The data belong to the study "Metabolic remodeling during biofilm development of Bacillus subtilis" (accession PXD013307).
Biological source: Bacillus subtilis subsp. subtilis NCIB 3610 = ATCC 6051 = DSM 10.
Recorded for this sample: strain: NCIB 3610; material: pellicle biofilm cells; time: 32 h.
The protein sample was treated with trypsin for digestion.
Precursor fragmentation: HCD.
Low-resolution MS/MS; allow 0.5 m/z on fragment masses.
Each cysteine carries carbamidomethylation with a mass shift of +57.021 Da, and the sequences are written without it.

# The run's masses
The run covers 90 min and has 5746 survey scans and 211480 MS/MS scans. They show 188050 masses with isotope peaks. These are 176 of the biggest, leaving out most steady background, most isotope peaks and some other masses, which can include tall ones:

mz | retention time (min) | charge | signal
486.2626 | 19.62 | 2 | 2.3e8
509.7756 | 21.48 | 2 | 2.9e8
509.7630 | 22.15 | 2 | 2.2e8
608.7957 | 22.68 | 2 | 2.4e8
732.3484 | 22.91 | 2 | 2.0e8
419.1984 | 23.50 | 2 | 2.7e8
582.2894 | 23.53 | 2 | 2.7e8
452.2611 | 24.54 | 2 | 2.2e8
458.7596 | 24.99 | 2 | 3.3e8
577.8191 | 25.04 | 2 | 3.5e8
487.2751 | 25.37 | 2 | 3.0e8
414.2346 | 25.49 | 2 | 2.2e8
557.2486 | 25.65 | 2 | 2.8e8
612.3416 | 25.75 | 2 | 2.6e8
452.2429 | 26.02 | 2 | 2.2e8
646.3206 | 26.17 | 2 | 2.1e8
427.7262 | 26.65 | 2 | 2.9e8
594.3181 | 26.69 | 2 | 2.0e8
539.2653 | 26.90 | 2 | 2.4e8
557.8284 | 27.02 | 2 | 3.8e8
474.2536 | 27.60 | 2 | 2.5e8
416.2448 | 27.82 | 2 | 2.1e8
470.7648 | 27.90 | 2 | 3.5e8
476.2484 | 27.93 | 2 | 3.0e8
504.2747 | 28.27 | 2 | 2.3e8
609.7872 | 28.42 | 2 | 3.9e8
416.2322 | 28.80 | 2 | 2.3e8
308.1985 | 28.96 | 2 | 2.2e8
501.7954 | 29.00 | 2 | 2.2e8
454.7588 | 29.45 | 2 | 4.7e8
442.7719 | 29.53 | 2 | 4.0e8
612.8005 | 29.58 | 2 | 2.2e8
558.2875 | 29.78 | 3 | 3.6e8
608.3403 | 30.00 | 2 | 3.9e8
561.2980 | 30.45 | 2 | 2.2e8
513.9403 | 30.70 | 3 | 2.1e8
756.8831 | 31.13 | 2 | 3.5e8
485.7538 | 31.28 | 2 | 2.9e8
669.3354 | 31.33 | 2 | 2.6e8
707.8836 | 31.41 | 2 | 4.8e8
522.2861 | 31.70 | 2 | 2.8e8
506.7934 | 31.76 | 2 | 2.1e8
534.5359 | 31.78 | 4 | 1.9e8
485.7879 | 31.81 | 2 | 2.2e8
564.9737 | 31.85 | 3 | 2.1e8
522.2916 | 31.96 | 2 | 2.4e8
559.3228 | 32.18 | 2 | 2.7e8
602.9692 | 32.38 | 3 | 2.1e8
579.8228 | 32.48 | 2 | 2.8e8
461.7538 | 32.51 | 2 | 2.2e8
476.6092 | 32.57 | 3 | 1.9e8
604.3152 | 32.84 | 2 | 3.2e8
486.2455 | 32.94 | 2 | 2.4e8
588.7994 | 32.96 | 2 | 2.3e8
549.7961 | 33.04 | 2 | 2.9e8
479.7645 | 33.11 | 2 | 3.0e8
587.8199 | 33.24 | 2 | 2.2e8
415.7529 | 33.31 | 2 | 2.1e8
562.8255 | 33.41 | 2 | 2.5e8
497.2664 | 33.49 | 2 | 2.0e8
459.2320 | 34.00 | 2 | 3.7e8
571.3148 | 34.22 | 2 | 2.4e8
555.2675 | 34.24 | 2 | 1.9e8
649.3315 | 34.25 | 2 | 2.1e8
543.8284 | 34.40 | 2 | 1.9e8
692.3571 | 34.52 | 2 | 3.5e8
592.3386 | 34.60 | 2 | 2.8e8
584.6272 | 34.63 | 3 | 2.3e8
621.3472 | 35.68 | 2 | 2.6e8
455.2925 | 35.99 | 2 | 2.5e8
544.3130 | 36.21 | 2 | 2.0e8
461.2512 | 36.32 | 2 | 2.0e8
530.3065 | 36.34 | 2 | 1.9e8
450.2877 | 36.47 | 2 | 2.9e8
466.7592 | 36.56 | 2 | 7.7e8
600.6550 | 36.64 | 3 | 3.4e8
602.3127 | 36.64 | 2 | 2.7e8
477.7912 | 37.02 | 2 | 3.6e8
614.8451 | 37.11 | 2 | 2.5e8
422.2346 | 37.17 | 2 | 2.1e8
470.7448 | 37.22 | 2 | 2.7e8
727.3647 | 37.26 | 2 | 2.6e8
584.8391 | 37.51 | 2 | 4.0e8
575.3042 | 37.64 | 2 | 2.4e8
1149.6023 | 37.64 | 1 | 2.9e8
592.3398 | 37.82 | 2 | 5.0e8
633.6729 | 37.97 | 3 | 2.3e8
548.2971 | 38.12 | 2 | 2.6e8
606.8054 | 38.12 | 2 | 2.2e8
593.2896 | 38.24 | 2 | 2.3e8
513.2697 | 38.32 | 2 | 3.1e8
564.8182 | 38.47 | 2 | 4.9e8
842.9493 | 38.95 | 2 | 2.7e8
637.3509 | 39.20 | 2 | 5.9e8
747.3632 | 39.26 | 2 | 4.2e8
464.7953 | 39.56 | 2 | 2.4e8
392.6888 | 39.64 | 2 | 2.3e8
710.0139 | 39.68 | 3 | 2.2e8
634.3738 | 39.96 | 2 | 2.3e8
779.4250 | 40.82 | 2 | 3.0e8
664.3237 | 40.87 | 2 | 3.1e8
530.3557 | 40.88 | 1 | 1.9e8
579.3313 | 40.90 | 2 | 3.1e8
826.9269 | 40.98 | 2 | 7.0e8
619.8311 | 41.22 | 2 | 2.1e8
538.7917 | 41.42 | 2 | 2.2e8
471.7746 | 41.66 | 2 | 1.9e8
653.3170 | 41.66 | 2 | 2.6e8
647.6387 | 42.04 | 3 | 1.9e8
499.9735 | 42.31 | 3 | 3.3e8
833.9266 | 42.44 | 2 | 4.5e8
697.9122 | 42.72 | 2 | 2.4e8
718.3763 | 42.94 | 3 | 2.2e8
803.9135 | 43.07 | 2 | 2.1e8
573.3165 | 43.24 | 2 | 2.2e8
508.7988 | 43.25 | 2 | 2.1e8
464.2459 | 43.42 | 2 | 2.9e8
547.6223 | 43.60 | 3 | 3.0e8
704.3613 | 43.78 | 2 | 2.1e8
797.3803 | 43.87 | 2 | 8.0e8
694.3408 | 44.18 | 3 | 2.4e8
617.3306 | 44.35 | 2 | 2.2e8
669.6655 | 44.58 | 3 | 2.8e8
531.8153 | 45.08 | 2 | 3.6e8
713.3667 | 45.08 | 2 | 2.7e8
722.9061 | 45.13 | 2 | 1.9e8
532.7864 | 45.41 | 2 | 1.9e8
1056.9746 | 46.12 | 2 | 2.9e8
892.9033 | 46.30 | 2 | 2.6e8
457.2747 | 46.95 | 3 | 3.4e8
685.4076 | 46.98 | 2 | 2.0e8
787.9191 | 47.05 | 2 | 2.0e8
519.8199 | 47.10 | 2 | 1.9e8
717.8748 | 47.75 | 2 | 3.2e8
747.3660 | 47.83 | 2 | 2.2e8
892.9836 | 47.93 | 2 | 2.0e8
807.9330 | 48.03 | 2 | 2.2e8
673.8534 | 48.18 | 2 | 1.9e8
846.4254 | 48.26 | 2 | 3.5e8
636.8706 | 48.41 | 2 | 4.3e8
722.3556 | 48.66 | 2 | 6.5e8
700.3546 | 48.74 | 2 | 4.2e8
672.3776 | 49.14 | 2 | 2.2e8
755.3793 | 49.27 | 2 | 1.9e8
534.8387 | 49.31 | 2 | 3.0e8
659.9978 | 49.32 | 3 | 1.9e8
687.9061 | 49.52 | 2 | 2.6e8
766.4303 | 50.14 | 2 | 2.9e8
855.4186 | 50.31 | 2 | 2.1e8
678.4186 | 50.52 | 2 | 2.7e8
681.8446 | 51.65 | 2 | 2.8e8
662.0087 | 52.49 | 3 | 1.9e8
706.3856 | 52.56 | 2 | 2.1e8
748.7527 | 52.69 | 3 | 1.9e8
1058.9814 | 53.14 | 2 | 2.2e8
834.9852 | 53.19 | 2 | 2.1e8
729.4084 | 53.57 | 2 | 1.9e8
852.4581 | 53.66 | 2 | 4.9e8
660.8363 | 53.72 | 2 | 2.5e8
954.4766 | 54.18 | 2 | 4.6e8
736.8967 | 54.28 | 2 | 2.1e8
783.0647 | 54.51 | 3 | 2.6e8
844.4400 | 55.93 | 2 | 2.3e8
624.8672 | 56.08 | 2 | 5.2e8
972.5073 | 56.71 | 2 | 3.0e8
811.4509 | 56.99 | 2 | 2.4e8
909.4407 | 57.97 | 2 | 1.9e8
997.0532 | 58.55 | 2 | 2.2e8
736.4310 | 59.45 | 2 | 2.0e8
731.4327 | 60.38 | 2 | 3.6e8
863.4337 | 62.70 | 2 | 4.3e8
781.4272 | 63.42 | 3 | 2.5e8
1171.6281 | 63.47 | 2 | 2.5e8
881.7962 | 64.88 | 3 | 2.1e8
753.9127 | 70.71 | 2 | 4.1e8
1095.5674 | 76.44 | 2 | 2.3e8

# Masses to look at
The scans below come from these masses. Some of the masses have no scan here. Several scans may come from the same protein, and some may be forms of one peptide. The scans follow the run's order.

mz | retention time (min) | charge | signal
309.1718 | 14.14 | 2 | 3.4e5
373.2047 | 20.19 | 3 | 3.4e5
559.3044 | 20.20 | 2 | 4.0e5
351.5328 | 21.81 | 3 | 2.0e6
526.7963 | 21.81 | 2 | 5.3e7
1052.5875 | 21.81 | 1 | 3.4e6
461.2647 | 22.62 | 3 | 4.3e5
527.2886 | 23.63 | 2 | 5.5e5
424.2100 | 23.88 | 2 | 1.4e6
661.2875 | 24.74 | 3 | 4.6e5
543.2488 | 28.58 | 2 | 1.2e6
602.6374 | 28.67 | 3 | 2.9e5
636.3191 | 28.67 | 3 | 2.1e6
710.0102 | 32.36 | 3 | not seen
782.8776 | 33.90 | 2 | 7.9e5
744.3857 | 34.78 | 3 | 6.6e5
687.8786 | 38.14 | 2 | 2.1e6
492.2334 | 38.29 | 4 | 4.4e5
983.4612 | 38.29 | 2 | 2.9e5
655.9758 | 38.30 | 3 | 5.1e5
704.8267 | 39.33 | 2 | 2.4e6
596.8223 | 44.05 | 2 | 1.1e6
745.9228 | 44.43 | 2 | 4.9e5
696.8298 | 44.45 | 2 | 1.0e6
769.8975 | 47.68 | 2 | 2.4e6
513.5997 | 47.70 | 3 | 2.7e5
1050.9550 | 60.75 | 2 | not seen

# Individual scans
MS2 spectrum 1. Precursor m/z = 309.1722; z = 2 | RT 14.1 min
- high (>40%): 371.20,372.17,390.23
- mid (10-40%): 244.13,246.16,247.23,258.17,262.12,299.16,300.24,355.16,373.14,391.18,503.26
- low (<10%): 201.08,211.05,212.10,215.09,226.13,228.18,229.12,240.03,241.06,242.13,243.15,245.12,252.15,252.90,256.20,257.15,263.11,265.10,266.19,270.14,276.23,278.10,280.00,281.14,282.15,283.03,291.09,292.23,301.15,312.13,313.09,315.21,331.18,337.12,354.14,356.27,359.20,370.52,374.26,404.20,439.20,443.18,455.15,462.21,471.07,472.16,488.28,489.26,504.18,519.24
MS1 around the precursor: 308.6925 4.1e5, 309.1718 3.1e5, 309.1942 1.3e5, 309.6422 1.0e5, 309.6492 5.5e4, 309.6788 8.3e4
Fragment assignments:
* 262.12 = y2 +SR
* 390.23 = y4 +GA
* 228.18 = b3 +GLG
* 443.18 = b6 +GAS
* 244.13 = y2-H2O
* 300.24 = precursor-H2O++
* 391.18 = y4 M+1
Sequences that fit:
* GLGGASR | 55%
* GGLGASR | 20%

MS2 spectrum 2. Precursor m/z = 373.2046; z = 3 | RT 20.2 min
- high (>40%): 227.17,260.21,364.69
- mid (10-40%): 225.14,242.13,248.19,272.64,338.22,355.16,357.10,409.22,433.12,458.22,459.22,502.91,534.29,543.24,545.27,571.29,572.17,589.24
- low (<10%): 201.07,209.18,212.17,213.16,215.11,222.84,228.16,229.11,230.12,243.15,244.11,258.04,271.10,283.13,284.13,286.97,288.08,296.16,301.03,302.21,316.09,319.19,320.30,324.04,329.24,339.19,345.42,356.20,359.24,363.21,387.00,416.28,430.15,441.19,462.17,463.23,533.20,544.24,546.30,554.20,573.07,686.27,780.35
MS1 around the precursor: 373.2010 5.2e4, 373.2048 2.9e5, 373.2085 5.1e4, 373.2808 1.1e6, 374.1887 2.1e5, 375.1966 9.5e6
Fragment assignments:
* 248.19 = y2 +TK
* 319.19 = y3 +A
* 433.12 = y4 +N
* 355.16 = y6++ +YI
* 780.35 = y7 +A
* 502.91 = y9++ +SH
* 201.07 = b2 +LS
* 338.22 = b3 +H
* 409.22 = b4 +A
* 230.12 = y2-H2O
* 302.21 = y3-NH3
Sequences that fit:
* LSHAYINATK | 99%

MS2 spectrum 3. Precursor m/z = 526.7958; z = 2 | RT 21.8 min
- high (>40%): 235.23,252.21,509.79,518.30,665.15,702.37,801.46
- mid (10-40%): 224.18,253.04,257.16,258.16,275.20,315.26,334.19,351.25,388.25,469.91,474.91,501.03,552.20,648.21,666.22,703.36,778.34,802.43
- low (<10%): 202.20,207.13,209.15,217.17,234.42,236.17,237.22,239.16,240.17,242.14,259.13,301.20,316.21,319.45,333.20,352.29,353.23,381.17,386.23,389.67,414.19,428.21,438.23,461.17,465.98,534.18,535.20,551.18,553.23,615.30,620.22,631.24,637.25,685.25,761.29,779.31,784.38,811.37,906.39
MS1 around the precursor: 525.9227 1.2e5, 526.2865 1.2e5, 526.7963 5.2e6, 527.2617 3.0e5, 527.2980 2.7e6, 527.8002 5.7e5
Fragment assignments:
* 275.20 = y2 +QK
* 388.25 = y3 +L
* 615.30 = y5 +NI
* 702.37 = y6 +S
* 801.46 = y7 +V
* 469.91 = y8++ +H
* 252.21 = b2 +NH
* 351.25 = b3 +V
* 438.23 = b4 +S
* 552.20 = b5 +N
* 665.15 = b6 +I
* 778.34 = b7 +L
* 906.39 = b8 +Q
* 257.16 = y2-H2O
* 784.38 = y7-NH3
* 333.20 = b3-H2O
* 334.19 = b3-NH3
* 534.18 = b5-H2O
* 535.20 = b5-NH3
* 648.21 = b6-NH3
* 761.29 = b7-NH3
* 224.18 = a2
* 352.29 = b3 M+1
* 553.23 = b5 M+1
* 666.22 = b6 M+1
* 703.36 = y6 M+1
* 779.31 = b7 M+1
* 802.43 = y7 M+1
Sequences that fit:
* NHVSNILQK | 99%

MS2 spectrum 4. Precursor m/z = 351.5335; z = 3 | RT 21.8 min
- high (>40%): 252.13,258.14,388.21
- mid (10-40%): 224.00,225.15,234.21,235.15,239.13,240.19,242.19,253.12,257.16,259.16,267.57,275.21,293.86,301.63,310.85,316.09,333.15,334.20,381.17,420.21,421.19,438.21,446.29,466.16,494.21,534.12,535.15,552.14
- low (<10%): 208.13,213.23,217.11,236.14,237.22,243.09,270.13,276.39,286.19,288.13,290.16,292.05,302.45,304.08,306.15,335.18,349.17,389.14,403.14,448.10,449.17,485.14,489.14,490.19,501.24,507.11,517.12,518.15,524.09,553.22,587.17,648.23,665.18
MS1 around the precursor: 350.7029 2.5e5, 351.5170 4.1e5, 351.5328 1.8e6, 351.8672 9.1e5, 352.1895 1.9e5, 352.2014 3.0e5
Same neutral mass as scan 3, at another charge and at about the same time. Shared peaks include scan 3's b2, b4, b5, y2 and y3.
Fragment assignments:
* 275.21 = y2 +QK
* 388.21 = y3 +L
* 501.24 = y4 +I
* 252.13 = b2 +NH
* 438.21 = b4 +VS
* 552.14 = b5 +N
* 257.16 = y2-H2O
* 258.14 = y2-NH3
* 420.21 = b4-H2O
* 333.15 = b6++ or b3-H2O
* 389.14 = y3 M+1
* 553.22 = b5 M+1
Sequences that fit:
* NHVSNILQK | 98%

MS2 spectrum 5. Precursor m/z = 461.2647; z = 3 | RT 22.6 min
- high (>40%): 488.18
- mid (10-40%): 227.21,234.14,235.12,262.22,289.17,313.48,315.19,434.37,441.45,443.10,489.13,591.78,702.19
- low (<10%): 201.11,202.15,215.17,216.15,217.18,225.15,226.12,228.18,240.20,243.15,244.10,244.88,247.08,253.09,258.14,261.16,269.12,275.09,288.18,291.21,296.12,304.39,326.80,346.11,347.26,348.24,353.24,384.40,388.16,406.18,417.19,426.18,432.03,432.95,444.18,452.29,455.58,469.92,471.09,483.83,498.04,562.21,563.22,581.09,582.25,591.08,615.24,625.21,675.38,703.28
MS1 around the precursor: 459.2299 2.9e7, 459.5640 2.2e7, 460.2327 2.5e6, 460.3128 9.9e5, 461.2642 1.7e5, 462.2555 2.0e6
Against scan 3, the neutral mass is about 329.20 Da heavier. Recurring here: that scan's y2, y3, y6 and y8++.
Fragment assignments:
* 275.09 = y2 +QK
* 388.16 = y3 +L
* 702.19 = y6 +SNI
* 469.92 = y8++ +HV
* 591.78 = y10++ +KN(+0.98)
* 201.11 = b2 +TV
* 291.21 = b5++ +KN(+0.98)H
* 441.45 = b8++ +VSN
* 498.04 = b9++ +I
* 258.14 = y2-NH3
* 703.28 = y6 M+1
Sequences that fit:
* TVKN(+0.98)HVSNILQK | 95%

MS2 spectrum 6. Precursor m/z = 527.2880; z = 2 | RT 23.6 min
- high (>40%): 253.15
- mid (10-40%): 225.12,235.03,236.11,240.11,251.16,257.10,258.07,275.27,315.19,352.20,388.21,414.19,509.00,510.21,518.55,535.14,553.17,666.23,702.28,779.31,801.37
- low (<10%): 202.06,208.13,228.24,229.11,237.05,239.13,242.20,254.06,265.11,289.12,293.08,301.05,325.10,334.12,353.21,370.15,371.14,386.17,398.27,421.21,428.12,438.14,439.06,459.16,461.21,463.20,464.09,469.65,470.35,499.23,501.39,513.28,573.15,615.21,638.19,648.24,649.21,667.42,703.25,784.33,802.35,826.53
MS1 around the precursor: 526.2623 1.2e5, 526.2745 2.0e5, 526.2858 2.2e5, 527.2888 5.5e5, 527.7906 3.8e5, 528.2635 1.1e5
Against scan 4, the neutral mass is about 0.98 Da heavier. The peaks in common include that scan's y2, y3 and y4.
Fragment assignments:
* 275.27 = y2 +QK
* 388.21 = y3 +L
* 501.39 = y4 +I
* 251.16 = y4++
* 615.21 = y5 +N
* 702.28 = y6 +S
* 801.37 = y7 +V
* 469.65 = y8++ +H
* 253.15 = b2 +N(+0.98)H
* 352.20 = b3 +V
* 439.06 = b4 +S
* 553.17 = b5 +N
* 666.23 = b6 +I
* 779.31 = b7 +L
* 257.10 = y2-H2O
* 258.07 = y2-NH3
* 370.15 = y3-H2O
* 784.33 = y7-NH3
* 235.03 = b2-H2O
* 236.11 = b2-NH3
* 334.12 = b3-H2O
* 421.21 = b4-H2O
* 535.14 = b5-H2O
* 648.24 = b6-H2O
* 649.21 = b6-NH3
* 225.12 = a2
* 518.55 = precursor-H2O++
* 353.21 = b3 M+1
* 667.42 = b6 M+1
* 703.25 = y6 M+1
* 802.35 = y7 M+1
Sequences that fit:
* N(+0.98)HVSNILQK | 98%

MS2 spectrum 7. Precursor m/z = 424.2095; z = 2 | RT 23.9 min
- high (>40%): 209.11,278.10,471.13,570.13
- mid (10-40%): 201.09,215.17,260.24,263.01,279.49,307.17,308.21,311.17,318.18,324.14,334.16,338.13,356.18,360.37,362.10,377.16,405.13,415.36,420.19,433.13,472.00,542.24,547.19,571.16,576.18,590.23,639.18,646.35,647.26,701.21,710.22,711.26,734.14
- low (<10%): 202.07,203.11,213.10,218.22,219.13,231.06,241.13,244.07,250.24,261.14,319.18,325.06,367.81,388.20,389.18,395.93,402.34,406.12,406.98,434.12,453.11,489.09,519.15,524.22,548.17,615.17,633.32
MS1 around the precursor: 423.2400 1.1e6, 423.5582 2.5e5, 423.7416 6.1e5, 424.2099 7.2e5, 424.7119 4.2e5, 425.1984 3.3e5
Fragment assignments:
* 278.10 = y2 +MK
* 377.16 = y3 +V
* 639.18 = y5 +FD
* 710.22 = y6 +A
* 209.11 = b2 +HA
* 356.18 = b3 +F
* 471.13 = b4 +D
* 570.13 = b5 +V
* 701.21 = b6 +M
* 338.13 = b3-H2O
* 453.11 = b4-H2O
* 415.36 = precursor-H2O++
* 472.00 = b4 M+1
* 571.16 = b5 M+1
* 711.26 = y6 M+1
Sequences that fit:
* HAFDVMK | 99%

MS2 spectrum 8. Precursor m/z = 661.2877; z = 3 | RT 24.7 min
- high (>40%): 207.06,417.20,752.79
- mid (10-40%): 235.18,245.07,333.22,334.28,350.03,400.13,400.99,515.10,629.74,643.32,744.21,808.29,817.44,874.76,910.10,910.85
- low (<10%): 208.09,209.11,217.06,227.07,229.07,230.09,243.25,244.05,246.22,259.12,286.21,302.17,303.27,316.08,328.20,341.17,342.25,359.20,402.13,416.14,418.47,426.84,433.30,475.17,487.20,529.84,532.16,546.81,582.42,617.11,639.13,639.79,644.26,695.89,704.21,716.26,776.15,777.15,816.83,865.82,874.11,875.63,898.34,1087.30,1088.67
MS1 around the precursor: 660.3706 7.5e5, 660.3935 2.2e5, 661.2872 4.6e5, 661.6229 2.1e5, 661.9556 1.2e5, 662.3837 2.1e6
Fragment assignments:
* 417.20 = y3 +QNR
* 532.16 = y4 +D
* 546.81 = y8++
* 582.42 = y9++ +A
* 639.79 = y10++ +N
* 704.21 = y11++ +E
* 752.79 = y12++ +P
* 816.83 = y13++ +E
* 874.76 = y14++ +D
* 910.10 = y15++ +A
* 235.18 = b2 +YA
* 350.03 = b3 +D
* 400.13 = y3-NH3
* 217.06 = b2-H2O
* 643.32 = b11-H2O++
* 207.06 = a2
Sequences that fit:
* YADEPENACRPFDQNR | 99%

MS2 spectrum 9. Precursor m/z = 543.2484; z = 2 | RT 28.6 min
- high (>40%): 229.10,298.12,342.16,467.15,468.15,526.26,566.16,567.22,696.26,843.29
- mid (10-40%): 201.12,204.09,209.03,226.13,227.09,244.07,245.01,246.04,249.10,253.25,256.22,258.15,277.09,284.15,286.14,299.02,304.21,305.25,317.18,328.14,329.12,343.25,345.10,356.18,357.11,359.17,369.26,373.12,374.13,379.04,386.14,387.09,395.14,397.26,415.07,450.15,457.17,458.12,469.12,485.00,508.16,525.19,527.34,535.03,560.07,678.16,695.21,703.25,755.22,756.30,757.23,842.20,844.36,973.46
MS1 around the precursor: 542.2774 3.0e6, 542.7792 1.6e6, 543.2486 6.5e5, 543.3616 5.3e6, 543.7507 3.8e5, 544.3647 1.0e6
Fragment assignments:
* 304.21 = y2 +ER
* 467.15 = y3 +Y
* 566.16 = y4 +V
* 695.21 = y5 +E
* 842.20 = y6 +F
* 244.07 = b2 +EN
* 450.15 = y3-NH3
* 226.13 = b2-H2O
* 373.12 = b3-H2O
Sequences that fit:
* ENFEVYER | 85%

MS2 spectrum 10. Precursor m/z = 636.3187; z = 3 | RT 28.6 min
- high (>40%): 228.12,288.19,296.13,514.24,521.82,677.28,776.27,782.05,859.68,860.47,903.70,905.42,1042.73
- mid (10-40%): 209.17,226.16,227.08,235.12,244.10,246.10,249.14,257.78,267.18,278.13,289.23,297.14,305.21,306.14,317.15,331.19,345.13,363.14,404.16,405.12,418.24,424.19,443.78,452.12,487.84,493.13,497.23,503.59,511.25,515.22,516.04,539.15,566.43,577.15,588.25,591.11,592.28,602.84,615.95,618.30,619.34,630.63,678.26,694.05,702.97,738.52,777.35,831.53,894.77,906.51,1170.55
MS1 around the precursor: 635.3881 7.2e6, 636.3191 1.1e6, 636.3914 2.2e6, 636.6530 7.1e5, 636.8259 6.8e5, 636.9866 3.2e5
Fragment assignments:
* 288.19 = y2 +IR
* 209.17 = y3++ +E
* 514.24 = y4 +P
* 257.78 = y4++
* 677.28 = y5 +Y
* 776.27 = y6 +V
* 905.42 = y7 +E
* 521.82 = y8++ +H
* 1170.55 = y9 +Q
* 702.97 = y11++ +HP
* 738.52 = y12++ +A
* 782.05 = y13++ +S
* 831.53 = y14++ +V
* 859.68 = y15++ +G
* 903.70 = y16++ +S
* 602.84 = y16+++
* 246.10 = b3 +TSG
* 345.13 = b4 +V
* 566.43 = b11++
* 615.95 = b12++ +V
* 497.23 = y4-NH3
* 424.19 = b9-H2O++
* 317.15 = a4
* 404.16 = a5
* 515.22 = y4 M+1
* 678.26 = y5 M+1
* 777.35 = y6 M+1
* 906.51 = y7 M+1
Sequences that fit:
* TSGVSAHPQHEVYPEIR | 99%

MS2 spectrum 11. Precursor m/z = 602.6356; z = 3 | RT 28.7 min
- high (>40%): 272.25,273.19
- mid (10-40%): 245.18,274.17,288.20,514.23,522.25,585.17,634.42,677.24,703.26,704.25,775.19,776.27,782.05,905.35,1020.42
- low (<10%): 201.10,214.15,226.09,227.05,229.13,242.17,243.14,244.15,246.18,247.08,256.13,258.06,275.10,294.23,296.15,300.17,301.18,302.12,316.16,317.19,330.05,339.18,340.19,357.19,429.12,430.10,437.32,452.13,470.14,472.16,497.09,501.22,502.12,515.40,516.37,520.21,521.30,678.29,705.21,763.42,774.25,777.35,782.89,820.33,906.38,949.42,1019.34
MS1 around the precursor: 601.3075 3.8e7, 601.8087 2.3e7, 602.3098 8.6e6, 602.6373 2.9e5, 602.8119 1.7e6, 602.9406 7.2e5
Against scan 10, the neutral mass is about 101.05 Da lighter. The two peak together, so the shorter may have broken off the longer in the ion source. Shared peaks include scan 10's y2, y4, y5, y6, y7, y11++ and y13++. Shifted by that mass: that scan's b4 to 244.15 (b3 here).
Fragment assignments:
* 288.20 = y2 +IR
* 514.23 = y4 +PE
* 677.24 = y5 +Y
* 776.27 = y6 +V
* 905.35 = y7 +E
* 634.42 = y10++ +PQH
* 703.26 = y11++ +H
* 782.05 = y13++ +SA
* 244.15 = b3 +SGV
* 226.09 = b3-H2O
* 515.40 = y4 M+1
* 678.29 = y5 M+1
* 777.35 = y6 M+1
* 906.38 = y7 M+1
Sequences that fit:
* SGVSAHPQHEVYPEIR | 99%

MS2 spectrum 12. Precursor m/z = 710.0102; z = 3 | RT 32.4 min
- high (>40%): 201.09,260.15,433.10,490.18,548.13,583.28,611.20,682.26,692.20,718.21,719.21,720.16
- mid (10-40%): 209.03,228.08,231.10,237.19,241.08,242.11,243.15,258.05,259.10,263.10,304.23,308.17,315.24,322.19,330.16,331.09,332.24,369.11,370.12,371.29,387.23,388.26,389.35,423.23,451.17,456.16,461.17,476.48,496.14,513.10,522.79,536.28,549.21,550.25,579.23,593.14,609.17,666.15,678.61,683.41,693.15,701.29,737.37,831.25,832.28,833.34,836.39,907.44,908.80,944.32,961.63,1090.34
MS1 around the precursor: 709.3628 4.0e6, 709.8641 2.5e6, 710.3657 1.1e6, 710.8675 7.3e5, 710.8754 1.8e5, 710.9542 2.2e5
Fragment assignments: no assignments
Sequences that fit: no peptide assigned

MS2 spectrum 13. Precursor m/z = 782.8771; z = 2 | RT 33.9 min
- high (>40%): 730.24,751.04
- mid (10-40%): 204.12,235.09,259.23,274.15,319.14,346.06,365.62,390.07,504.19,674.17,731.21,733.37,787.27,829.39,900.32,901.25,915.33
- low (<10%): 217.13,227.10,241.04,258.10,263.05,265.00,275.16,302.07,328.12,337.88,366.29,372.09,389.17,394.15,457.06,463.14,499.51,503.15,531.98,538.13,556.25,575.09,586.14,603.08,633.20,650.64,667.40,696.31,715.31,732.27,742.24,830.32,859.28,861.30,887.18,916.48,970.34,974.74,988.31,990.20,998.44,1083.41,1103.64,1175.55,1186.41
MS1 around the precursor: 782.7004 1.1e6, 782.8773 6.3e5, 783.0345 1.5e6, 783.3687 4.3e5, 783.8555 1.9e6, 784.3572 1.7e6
Fragment assignments:
* 204.12 = y2 +GK
* 319.14 = y3 +D
* 390.07 = y4 +A
* 503.15 = y5 +L
* 575.09 = b4
* 674.17 = b5 +V
* 787.27 = b6 +L
* 915.33 = b7 +Q
* 1175.55 = b9 +M(+15.99)L
* 302.07 = y3-NH3
* 372.09 = y4-H2O
* 633.20 = y6-NH3
* 258.10 = a2
* 916.48 = b7 M+1
Sequences that fit:
* RECEVLQM(+15.99)LADGK | 99%

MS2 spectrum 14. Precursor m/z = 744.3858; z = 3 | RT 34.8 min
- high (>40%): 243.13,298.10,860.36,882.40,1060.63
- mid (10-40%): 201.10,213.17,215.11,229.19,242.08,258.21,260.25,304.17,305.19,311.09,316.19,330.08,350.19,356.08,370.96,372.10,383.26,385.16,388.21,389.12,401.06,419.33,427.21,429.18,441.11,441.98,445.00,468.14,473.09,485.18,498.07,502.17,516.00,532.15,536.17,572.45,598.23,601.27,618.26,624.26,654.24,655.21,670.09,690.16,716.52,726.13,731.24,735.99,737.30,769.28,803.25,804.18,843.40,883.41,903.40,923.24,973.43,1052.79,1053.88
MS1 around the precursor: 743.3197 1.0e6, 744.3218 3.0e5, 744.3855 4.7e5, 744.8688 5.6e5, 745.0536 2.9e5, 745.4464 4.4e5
Fragment assignments:
* 388.21 = y3 +IQK
* 624.26 = y5 +HV
* 737.30 = y6 +I
* 973.43 = y17++
* 229.19 = b2 +LD
* 882.40 = b8
* 441.98 = b8++
* 201.10 = a2
* 258.21 = a3 or y2-NH3
* 883.41 = b8 M+1
Sequences that fit:
* LDGNRNPDPSLEGEIHVIQK | 90%

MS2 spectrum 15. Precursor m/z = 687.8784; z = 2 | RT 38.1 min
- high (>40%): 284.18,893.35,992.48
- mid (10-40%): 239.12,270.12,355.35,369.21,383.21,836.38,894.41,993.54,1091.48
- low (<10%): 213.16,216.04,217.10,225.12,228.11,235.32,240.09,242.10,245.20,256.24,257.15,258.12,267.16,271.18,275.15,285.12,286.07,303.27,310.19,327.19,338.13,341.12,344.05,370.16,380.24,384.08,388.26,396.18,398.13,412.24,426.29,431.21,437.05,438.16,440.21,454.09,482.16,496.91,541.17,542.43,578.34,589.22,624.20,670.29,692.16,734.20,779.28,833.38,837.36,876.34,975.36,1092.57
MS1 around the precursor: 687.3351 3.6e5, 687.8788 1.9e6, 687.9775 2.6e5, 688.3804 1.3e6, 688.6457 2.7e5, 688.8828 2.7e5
Fragment assignments:
* 303.27 = y2 +QR
* 431.21 = y3 +Q
* 836.38 = y7
* 893.35 = y8 +G
* 992.48 = y9 +V
* 1091.48 = y10 +V
* 284.18 = b3 +IGL
* 383.21 = b4 +V
* 876.34 = y8-NH3
* 256.24 = a3
* 355.35 = a4
* 384.08 = b4 M+1
* 837.36 = y7 M+1
* 894.41 = y8 M+1
* 993.54 = y9 M+1
* 1092.57 = y10 M+1
Sequences that fit:
* IGLVVGGSNFQQR | 99%

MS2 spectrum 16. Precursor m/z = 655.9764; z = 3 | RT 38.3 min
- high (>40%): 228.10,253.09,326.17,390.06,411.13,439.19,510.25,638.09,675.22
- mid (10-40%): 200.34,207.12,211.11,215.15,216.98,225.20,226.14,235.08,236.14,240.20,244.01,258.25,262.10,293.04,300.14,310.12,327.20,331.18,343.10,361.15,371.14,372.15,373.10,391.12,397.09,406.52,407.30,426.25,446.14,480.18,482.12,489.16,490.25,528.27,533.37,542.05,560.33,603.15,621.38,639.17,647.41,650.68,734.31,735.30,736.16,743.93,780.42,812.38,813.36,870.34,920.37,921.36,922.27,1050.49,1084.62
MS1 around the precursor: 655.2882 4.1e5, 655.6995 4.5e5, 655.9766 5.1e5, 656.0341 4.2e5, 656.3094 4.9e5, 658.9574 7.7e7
Fragment assignments:
* 390.06 = y3 +NEK
* 489.16 = y4 +V
* 675.22 = y5 +W
* 812.38 = y6 +H
* 743.93 = y12++
* 870.34 = y14++ +DH
* 228.10 = b2 +NL
* 343.10 = b3 +D
* 480.18 = b4 +H
* 920.37 = b8
* 372.15 = y3-H2O
* 211.11 = b2-NH3
* 391.12 = y3 M+1
Sequences that fit:
* NLDHPIDDSFHWVNEK | 99%

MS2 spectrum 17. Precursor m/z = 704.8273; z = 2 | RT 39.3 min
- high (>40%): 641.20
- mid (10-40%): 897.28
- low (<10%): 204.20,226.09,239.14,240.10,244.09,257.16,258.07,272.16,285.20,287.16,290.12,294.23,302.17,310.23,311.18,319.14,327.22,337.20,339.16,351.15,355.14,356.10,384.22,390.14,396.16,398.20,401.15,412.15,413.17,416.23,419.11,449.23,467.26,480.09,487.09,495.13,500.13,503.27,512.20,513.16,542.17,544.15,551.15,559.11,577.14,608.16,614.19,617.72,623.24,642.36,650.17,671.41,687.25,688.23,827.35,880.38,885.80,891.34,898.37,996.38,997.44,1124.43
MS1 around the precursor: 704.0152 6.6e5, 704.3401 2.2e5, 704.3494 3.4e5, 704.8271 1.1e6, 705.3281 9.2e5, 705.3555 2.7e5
Compared with scan 13, the neutral mass is about 156.10 Da lighter. The peaks in common include that scan's y2, y3, y4 and y5. Moved by the same mass: scan 13's b4 to 419.11 (b3 here).
Fragment assignments:
* 204.20 = y2 +GK
* 319.14 = y3 +D
* 390.14 = y4 +A
* 503.27 = y5 +L
* 650.17 = y6 +M(+15.99)
* 891.34 = y8 +LQ
* 290.12 = b2 +EC
* 419.11 = b3 +E
* 302.17 = y3-NH3
* 272.16 = b2-H2O
* 401.15 = b3-H2O
* 500.13 = b4-H2O
Sequences that fit:
* ECEVLQM(+15.99)LADGK | 90%

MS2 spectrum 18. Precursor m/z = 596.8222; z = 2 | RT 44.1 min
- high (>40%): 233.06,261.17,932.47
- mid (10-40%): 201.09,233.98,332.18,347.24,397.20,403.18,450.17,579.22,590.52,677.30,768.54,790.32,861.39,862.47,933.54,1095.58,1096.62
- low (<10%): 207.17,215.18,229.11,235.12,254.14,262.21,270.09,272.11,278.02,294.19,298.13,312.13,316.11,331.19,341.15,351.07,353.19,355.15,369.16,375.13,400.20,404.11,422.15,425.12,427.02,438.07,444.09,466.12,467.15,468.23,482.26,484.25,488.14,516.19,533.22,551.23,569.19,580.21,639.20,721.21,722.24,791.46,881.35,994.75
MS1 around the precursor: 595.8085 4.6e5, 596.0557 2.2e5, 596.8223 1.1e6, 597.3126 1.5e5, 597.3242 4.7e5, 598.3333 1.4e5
Fragment assignments:
* 347.24 = y3 +SIK
* 533.22 = y4 +W
* 590.52 = y5 +G
* 677.30 = y6 +S
* 790.32 = y7 +L
* 861.39 = y8 +A
* 932.47 = y9 +A
* 1095.58 = y10 +Y
* 261.17 = b2 +PY
* 332.18 = b3 +A
* 403.18 = b4 +A
* 233.06 = a2
* 375.13 = a4
* 404.11 = b4 M+1
* 791.46 = y7 M+1
* 862.47 = y8 M+1
* 1096.62 = y10 M+1
Sequences that fit:
* PYAALSGWSIK | 99%

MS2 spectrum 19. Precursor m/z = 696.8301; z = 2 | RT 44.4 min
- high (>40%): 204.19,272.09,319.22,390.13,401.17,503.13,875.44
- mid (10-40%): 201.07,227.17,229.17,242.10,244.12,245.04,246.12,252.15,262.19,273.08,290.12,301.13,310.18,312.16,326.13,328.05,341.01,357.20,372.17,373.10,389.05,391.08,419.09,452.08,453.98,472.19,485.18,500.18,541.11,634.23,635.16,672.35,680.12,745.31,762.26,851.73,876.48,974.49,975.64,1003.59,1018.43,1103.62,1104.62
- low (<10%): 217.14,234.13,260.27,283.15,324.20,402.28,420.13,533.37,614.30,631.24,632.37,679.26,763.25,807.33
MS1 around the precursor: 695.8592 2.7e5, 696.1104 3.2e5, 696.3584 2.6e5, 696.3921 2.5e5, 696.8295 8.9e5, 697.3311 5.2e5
Against scan 17, this peptide measures about 15.99 Da lighter. The peaks in common include scan 17's b2, b3, y2, y3, y4 and y5. Shifted by that mass: scan 17's y6 to 634.23, y8 to 875.44.
Fragment assignments:
* 204.19 = y2 +GK
* 319.22 = y3 +D
* 390.13 = y4 +A
* 503.13 = y5 +L
* 634.23 = y6 +M
* 762.26 = y7 +Q
* 875.44 = y8 +L
* 974.49 = y9 +V
* 1103.62 = y10 +E
* 632.37 = y11++ +C
* 290.12 = b2 +EC
* 419.09 = b3 +E
* 631.24 = b5 +VL
* 1003.59 = b8 +QML
* 301.13 = y3-H2O
* 372.17 = y4-H2O
* 485.18 = y5-H2O
* 745.31 = y7-NH3
* 272.09 = b2-H2O
* 401.17 = b3-H2O
* 500.18 = b4-H2O
* 262.19 = a2
* 402.28 = b3-H2O M+1
* 420.13 = b3 M+1
* 635.16 = y6 M+1
* 763.25 = y7 M+1
* 876.48 = y8 M+1
* 975.64 = y9 M+1
* 1104.62 = y10 M+1
Sequences that fit:
* ECEVLQMLADGK | 99%

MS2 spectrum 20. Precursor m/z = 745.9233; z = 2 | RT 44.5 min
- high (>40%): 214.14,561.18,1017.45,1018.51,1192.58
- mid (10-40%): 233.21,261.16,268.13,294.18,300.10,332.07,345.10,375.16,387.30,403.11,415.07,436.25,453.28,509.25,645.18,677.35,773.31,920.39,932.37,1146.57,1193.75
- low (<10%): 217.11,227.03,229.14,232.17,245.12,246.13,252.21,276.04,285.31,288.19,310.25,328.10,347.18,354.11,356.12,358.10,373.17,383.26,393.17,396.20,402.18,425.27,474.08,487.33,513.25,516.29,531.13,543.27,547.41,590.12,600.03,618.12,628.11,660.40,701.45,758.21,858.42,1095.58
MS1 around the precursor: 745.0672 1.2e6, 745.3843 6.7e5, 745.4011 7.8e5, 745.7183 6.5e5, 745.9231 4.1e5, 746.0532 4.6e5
Against scan 18, the neutral mass is about 298.20 Da heavier. Recurring here: scan 18's y3, y5, y6, y9 and y10. Moved by the same mass: scan 18's b4 to 701.45 (b7 here).
Fragment assignments:
* 347.18 = y3 +SIK
* 590.12 = y5 +GW
* 677.35 = y6 +S
* 932.37 = y9 +AAL
* 1095.58 = y10 +Y
* 1192.58 = y11 +P
* 396.20 = b4
* 701.45 = b7 +YAA
* 516.29 = y4-NH3
* 660.40 = y6-NH3
* 773.31 = y7-NH3
* 1193.75 = y11 M+1
Sequences that fit:
* GLKPYAALSGWSIK | 90%

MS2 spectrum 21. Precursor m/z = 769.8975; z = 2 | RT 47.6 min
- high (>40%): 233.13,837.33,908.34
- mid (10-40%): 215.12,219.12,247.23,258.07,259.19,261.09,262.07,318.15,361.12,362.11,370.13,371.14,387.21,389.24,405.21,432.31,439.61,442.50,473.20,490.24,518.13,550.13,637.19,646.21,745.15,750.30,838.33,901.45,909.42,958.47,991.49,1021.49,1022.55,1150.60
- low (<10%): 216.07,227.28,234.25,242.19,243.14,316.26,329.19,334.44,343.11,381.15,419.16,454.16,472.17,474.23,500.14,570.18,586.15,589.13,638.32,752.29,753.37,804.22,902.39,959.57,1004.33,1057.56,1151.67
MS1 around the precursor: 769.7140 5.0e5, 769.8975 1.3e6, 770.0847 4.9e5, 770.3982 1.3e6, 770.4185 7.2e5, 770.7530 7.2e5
Fragment assignments:
* 387.21 = y3 +PDR
* 550.13 = y4 +Y
* 637.19 = y5 +S
* 750.30 = y6 +L
* 837.33 = y7 +S
* 419.16 = y7++
* 908.34 = y8 +A
* 1021.49 = y9 +I
* 1150.60 = y10 +E
* 261.09 = b2 +FI
* 318.15 = b3 +G
* 389.24 = b4 +A
* 518.13 = b5 +E
* 902.39 = b9
* 370.13 = y3-NH3
* 1004.33 = y9-NH3
* 243.14 = b2-H2O
* 500.14 = b5-H2O
* 233.13 = a2
* 361.12 = a4
* 490.24 = a5
* 638.32 = y5 M+1
* 838.33 = y7 M+1
* 909.42 = y8 M+1
* 1022.55 = y9 M+1
* 1151.67 = y10 M+1
Sequences that fit:
* FIGAEIASLSYPDR | 99%

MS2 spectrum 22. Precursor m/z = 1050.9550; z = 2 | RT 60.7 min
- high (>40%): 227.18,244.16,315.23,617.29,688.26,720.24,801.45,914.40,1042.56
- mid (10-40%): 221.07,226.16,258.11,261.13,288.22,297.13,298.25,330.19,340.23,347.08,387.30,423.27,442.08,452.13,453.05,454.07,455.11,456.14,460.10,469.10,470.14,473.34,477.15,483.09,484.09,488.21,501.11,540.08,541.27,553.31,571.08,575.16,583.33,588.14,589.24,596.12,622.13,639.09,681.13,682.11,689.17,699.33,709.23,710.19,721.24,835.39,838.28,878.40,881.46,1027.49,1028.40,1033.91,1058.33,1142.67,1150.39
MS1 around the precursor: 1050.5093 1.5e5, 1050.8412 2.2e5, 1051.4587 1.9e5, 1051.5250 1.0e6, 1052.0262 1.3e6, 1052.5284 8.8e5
Fragment assignments: no assignments
Sequences that fit: none found

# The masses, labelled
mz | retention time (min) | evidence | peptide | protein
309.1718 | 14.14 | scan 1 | GLGGASR (uncertain) | Phage tail tape measure protein (A0AAQ3ER84), if the peptide is right
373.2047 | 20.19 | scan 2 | LSHAYINATK | pksF
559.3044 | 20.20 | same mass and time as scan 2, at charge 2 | LSHAYINATK | pksF
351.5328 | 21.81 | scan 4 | NHVSNILQK | degU
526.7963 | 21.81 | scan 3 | NHVSNILQK | degU
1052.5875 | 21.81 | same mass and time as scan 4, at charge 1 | NHVSNILQK | degU
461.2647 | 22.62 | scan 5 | TVKN(+0.98)HVSNILQK | degU
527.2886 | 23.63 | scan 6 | N(+0.98)HVSNILQK | degU
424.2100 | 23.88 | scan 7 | HAFDVMK | pksF
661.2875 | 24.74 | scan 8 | YADEPENACRPFDQNR | pksF
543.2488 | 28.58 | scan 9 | ENFEVYER | pksF
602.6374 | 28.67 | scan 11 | SGVSAHPQHEVYPEIR | degU
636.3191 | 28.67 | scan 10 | TSGVSAHPQHEVYPEIR | degU
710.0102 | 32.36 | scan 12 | unassigned | -
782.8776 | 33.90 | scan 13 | RECEVLQM(+15.99)LADGK | degU
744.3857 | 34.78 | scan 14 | LDGNRNPDPSLEGEIHVIQK | pksF
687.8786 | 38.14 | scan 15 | IGLVVGGSNFQQR | pksF
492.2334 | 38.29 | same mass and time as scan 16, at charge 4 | NLDHPIDDSFHWVNEK | pksF
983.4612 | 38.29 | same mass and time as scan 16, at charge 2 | NLDHPIDDSFHWVNEK | pksF
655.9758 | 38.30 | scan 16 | NLDHPIDDSFHWVNEK | pksF
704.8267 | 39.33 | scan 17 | ECEVLQM(+15.99)LADGK | degU
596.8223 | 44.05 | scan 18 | PYAALSGWSIK | pksF
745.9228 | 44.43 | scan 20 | GLKPYAALSGWSIK | pksF
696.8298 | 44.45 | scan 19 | ECEVLQMLADGK | degU
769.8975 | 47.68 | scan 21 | FIGAEIASLSYPDR | pksF
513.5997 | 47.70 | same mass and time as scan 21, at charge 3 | FIGAEIASLSYPDR | pksF
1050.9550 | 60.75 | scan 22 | unassigned | -

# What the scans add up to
- Scans 2, 7, 8, 9, 14, 15, 16, 18, 20 and 21: 10 peptides of Polyketide biosynthesis malonyl-ACP decarboxylase PksF (pksF, P40804). These scans cover residues 36-42, 52-65, 102-122, 214-229, 253-286, 324-333 and 365-380 of its 415 residues.
- Scans 3, 4, 5, 6, 10, 11, 13, 17 and 19: 6 peptides of Transcriptional regulatory protein DegU (degU, P13800). These scans cover residues 144-160, 169-181 and 196-207 of its 229 residues.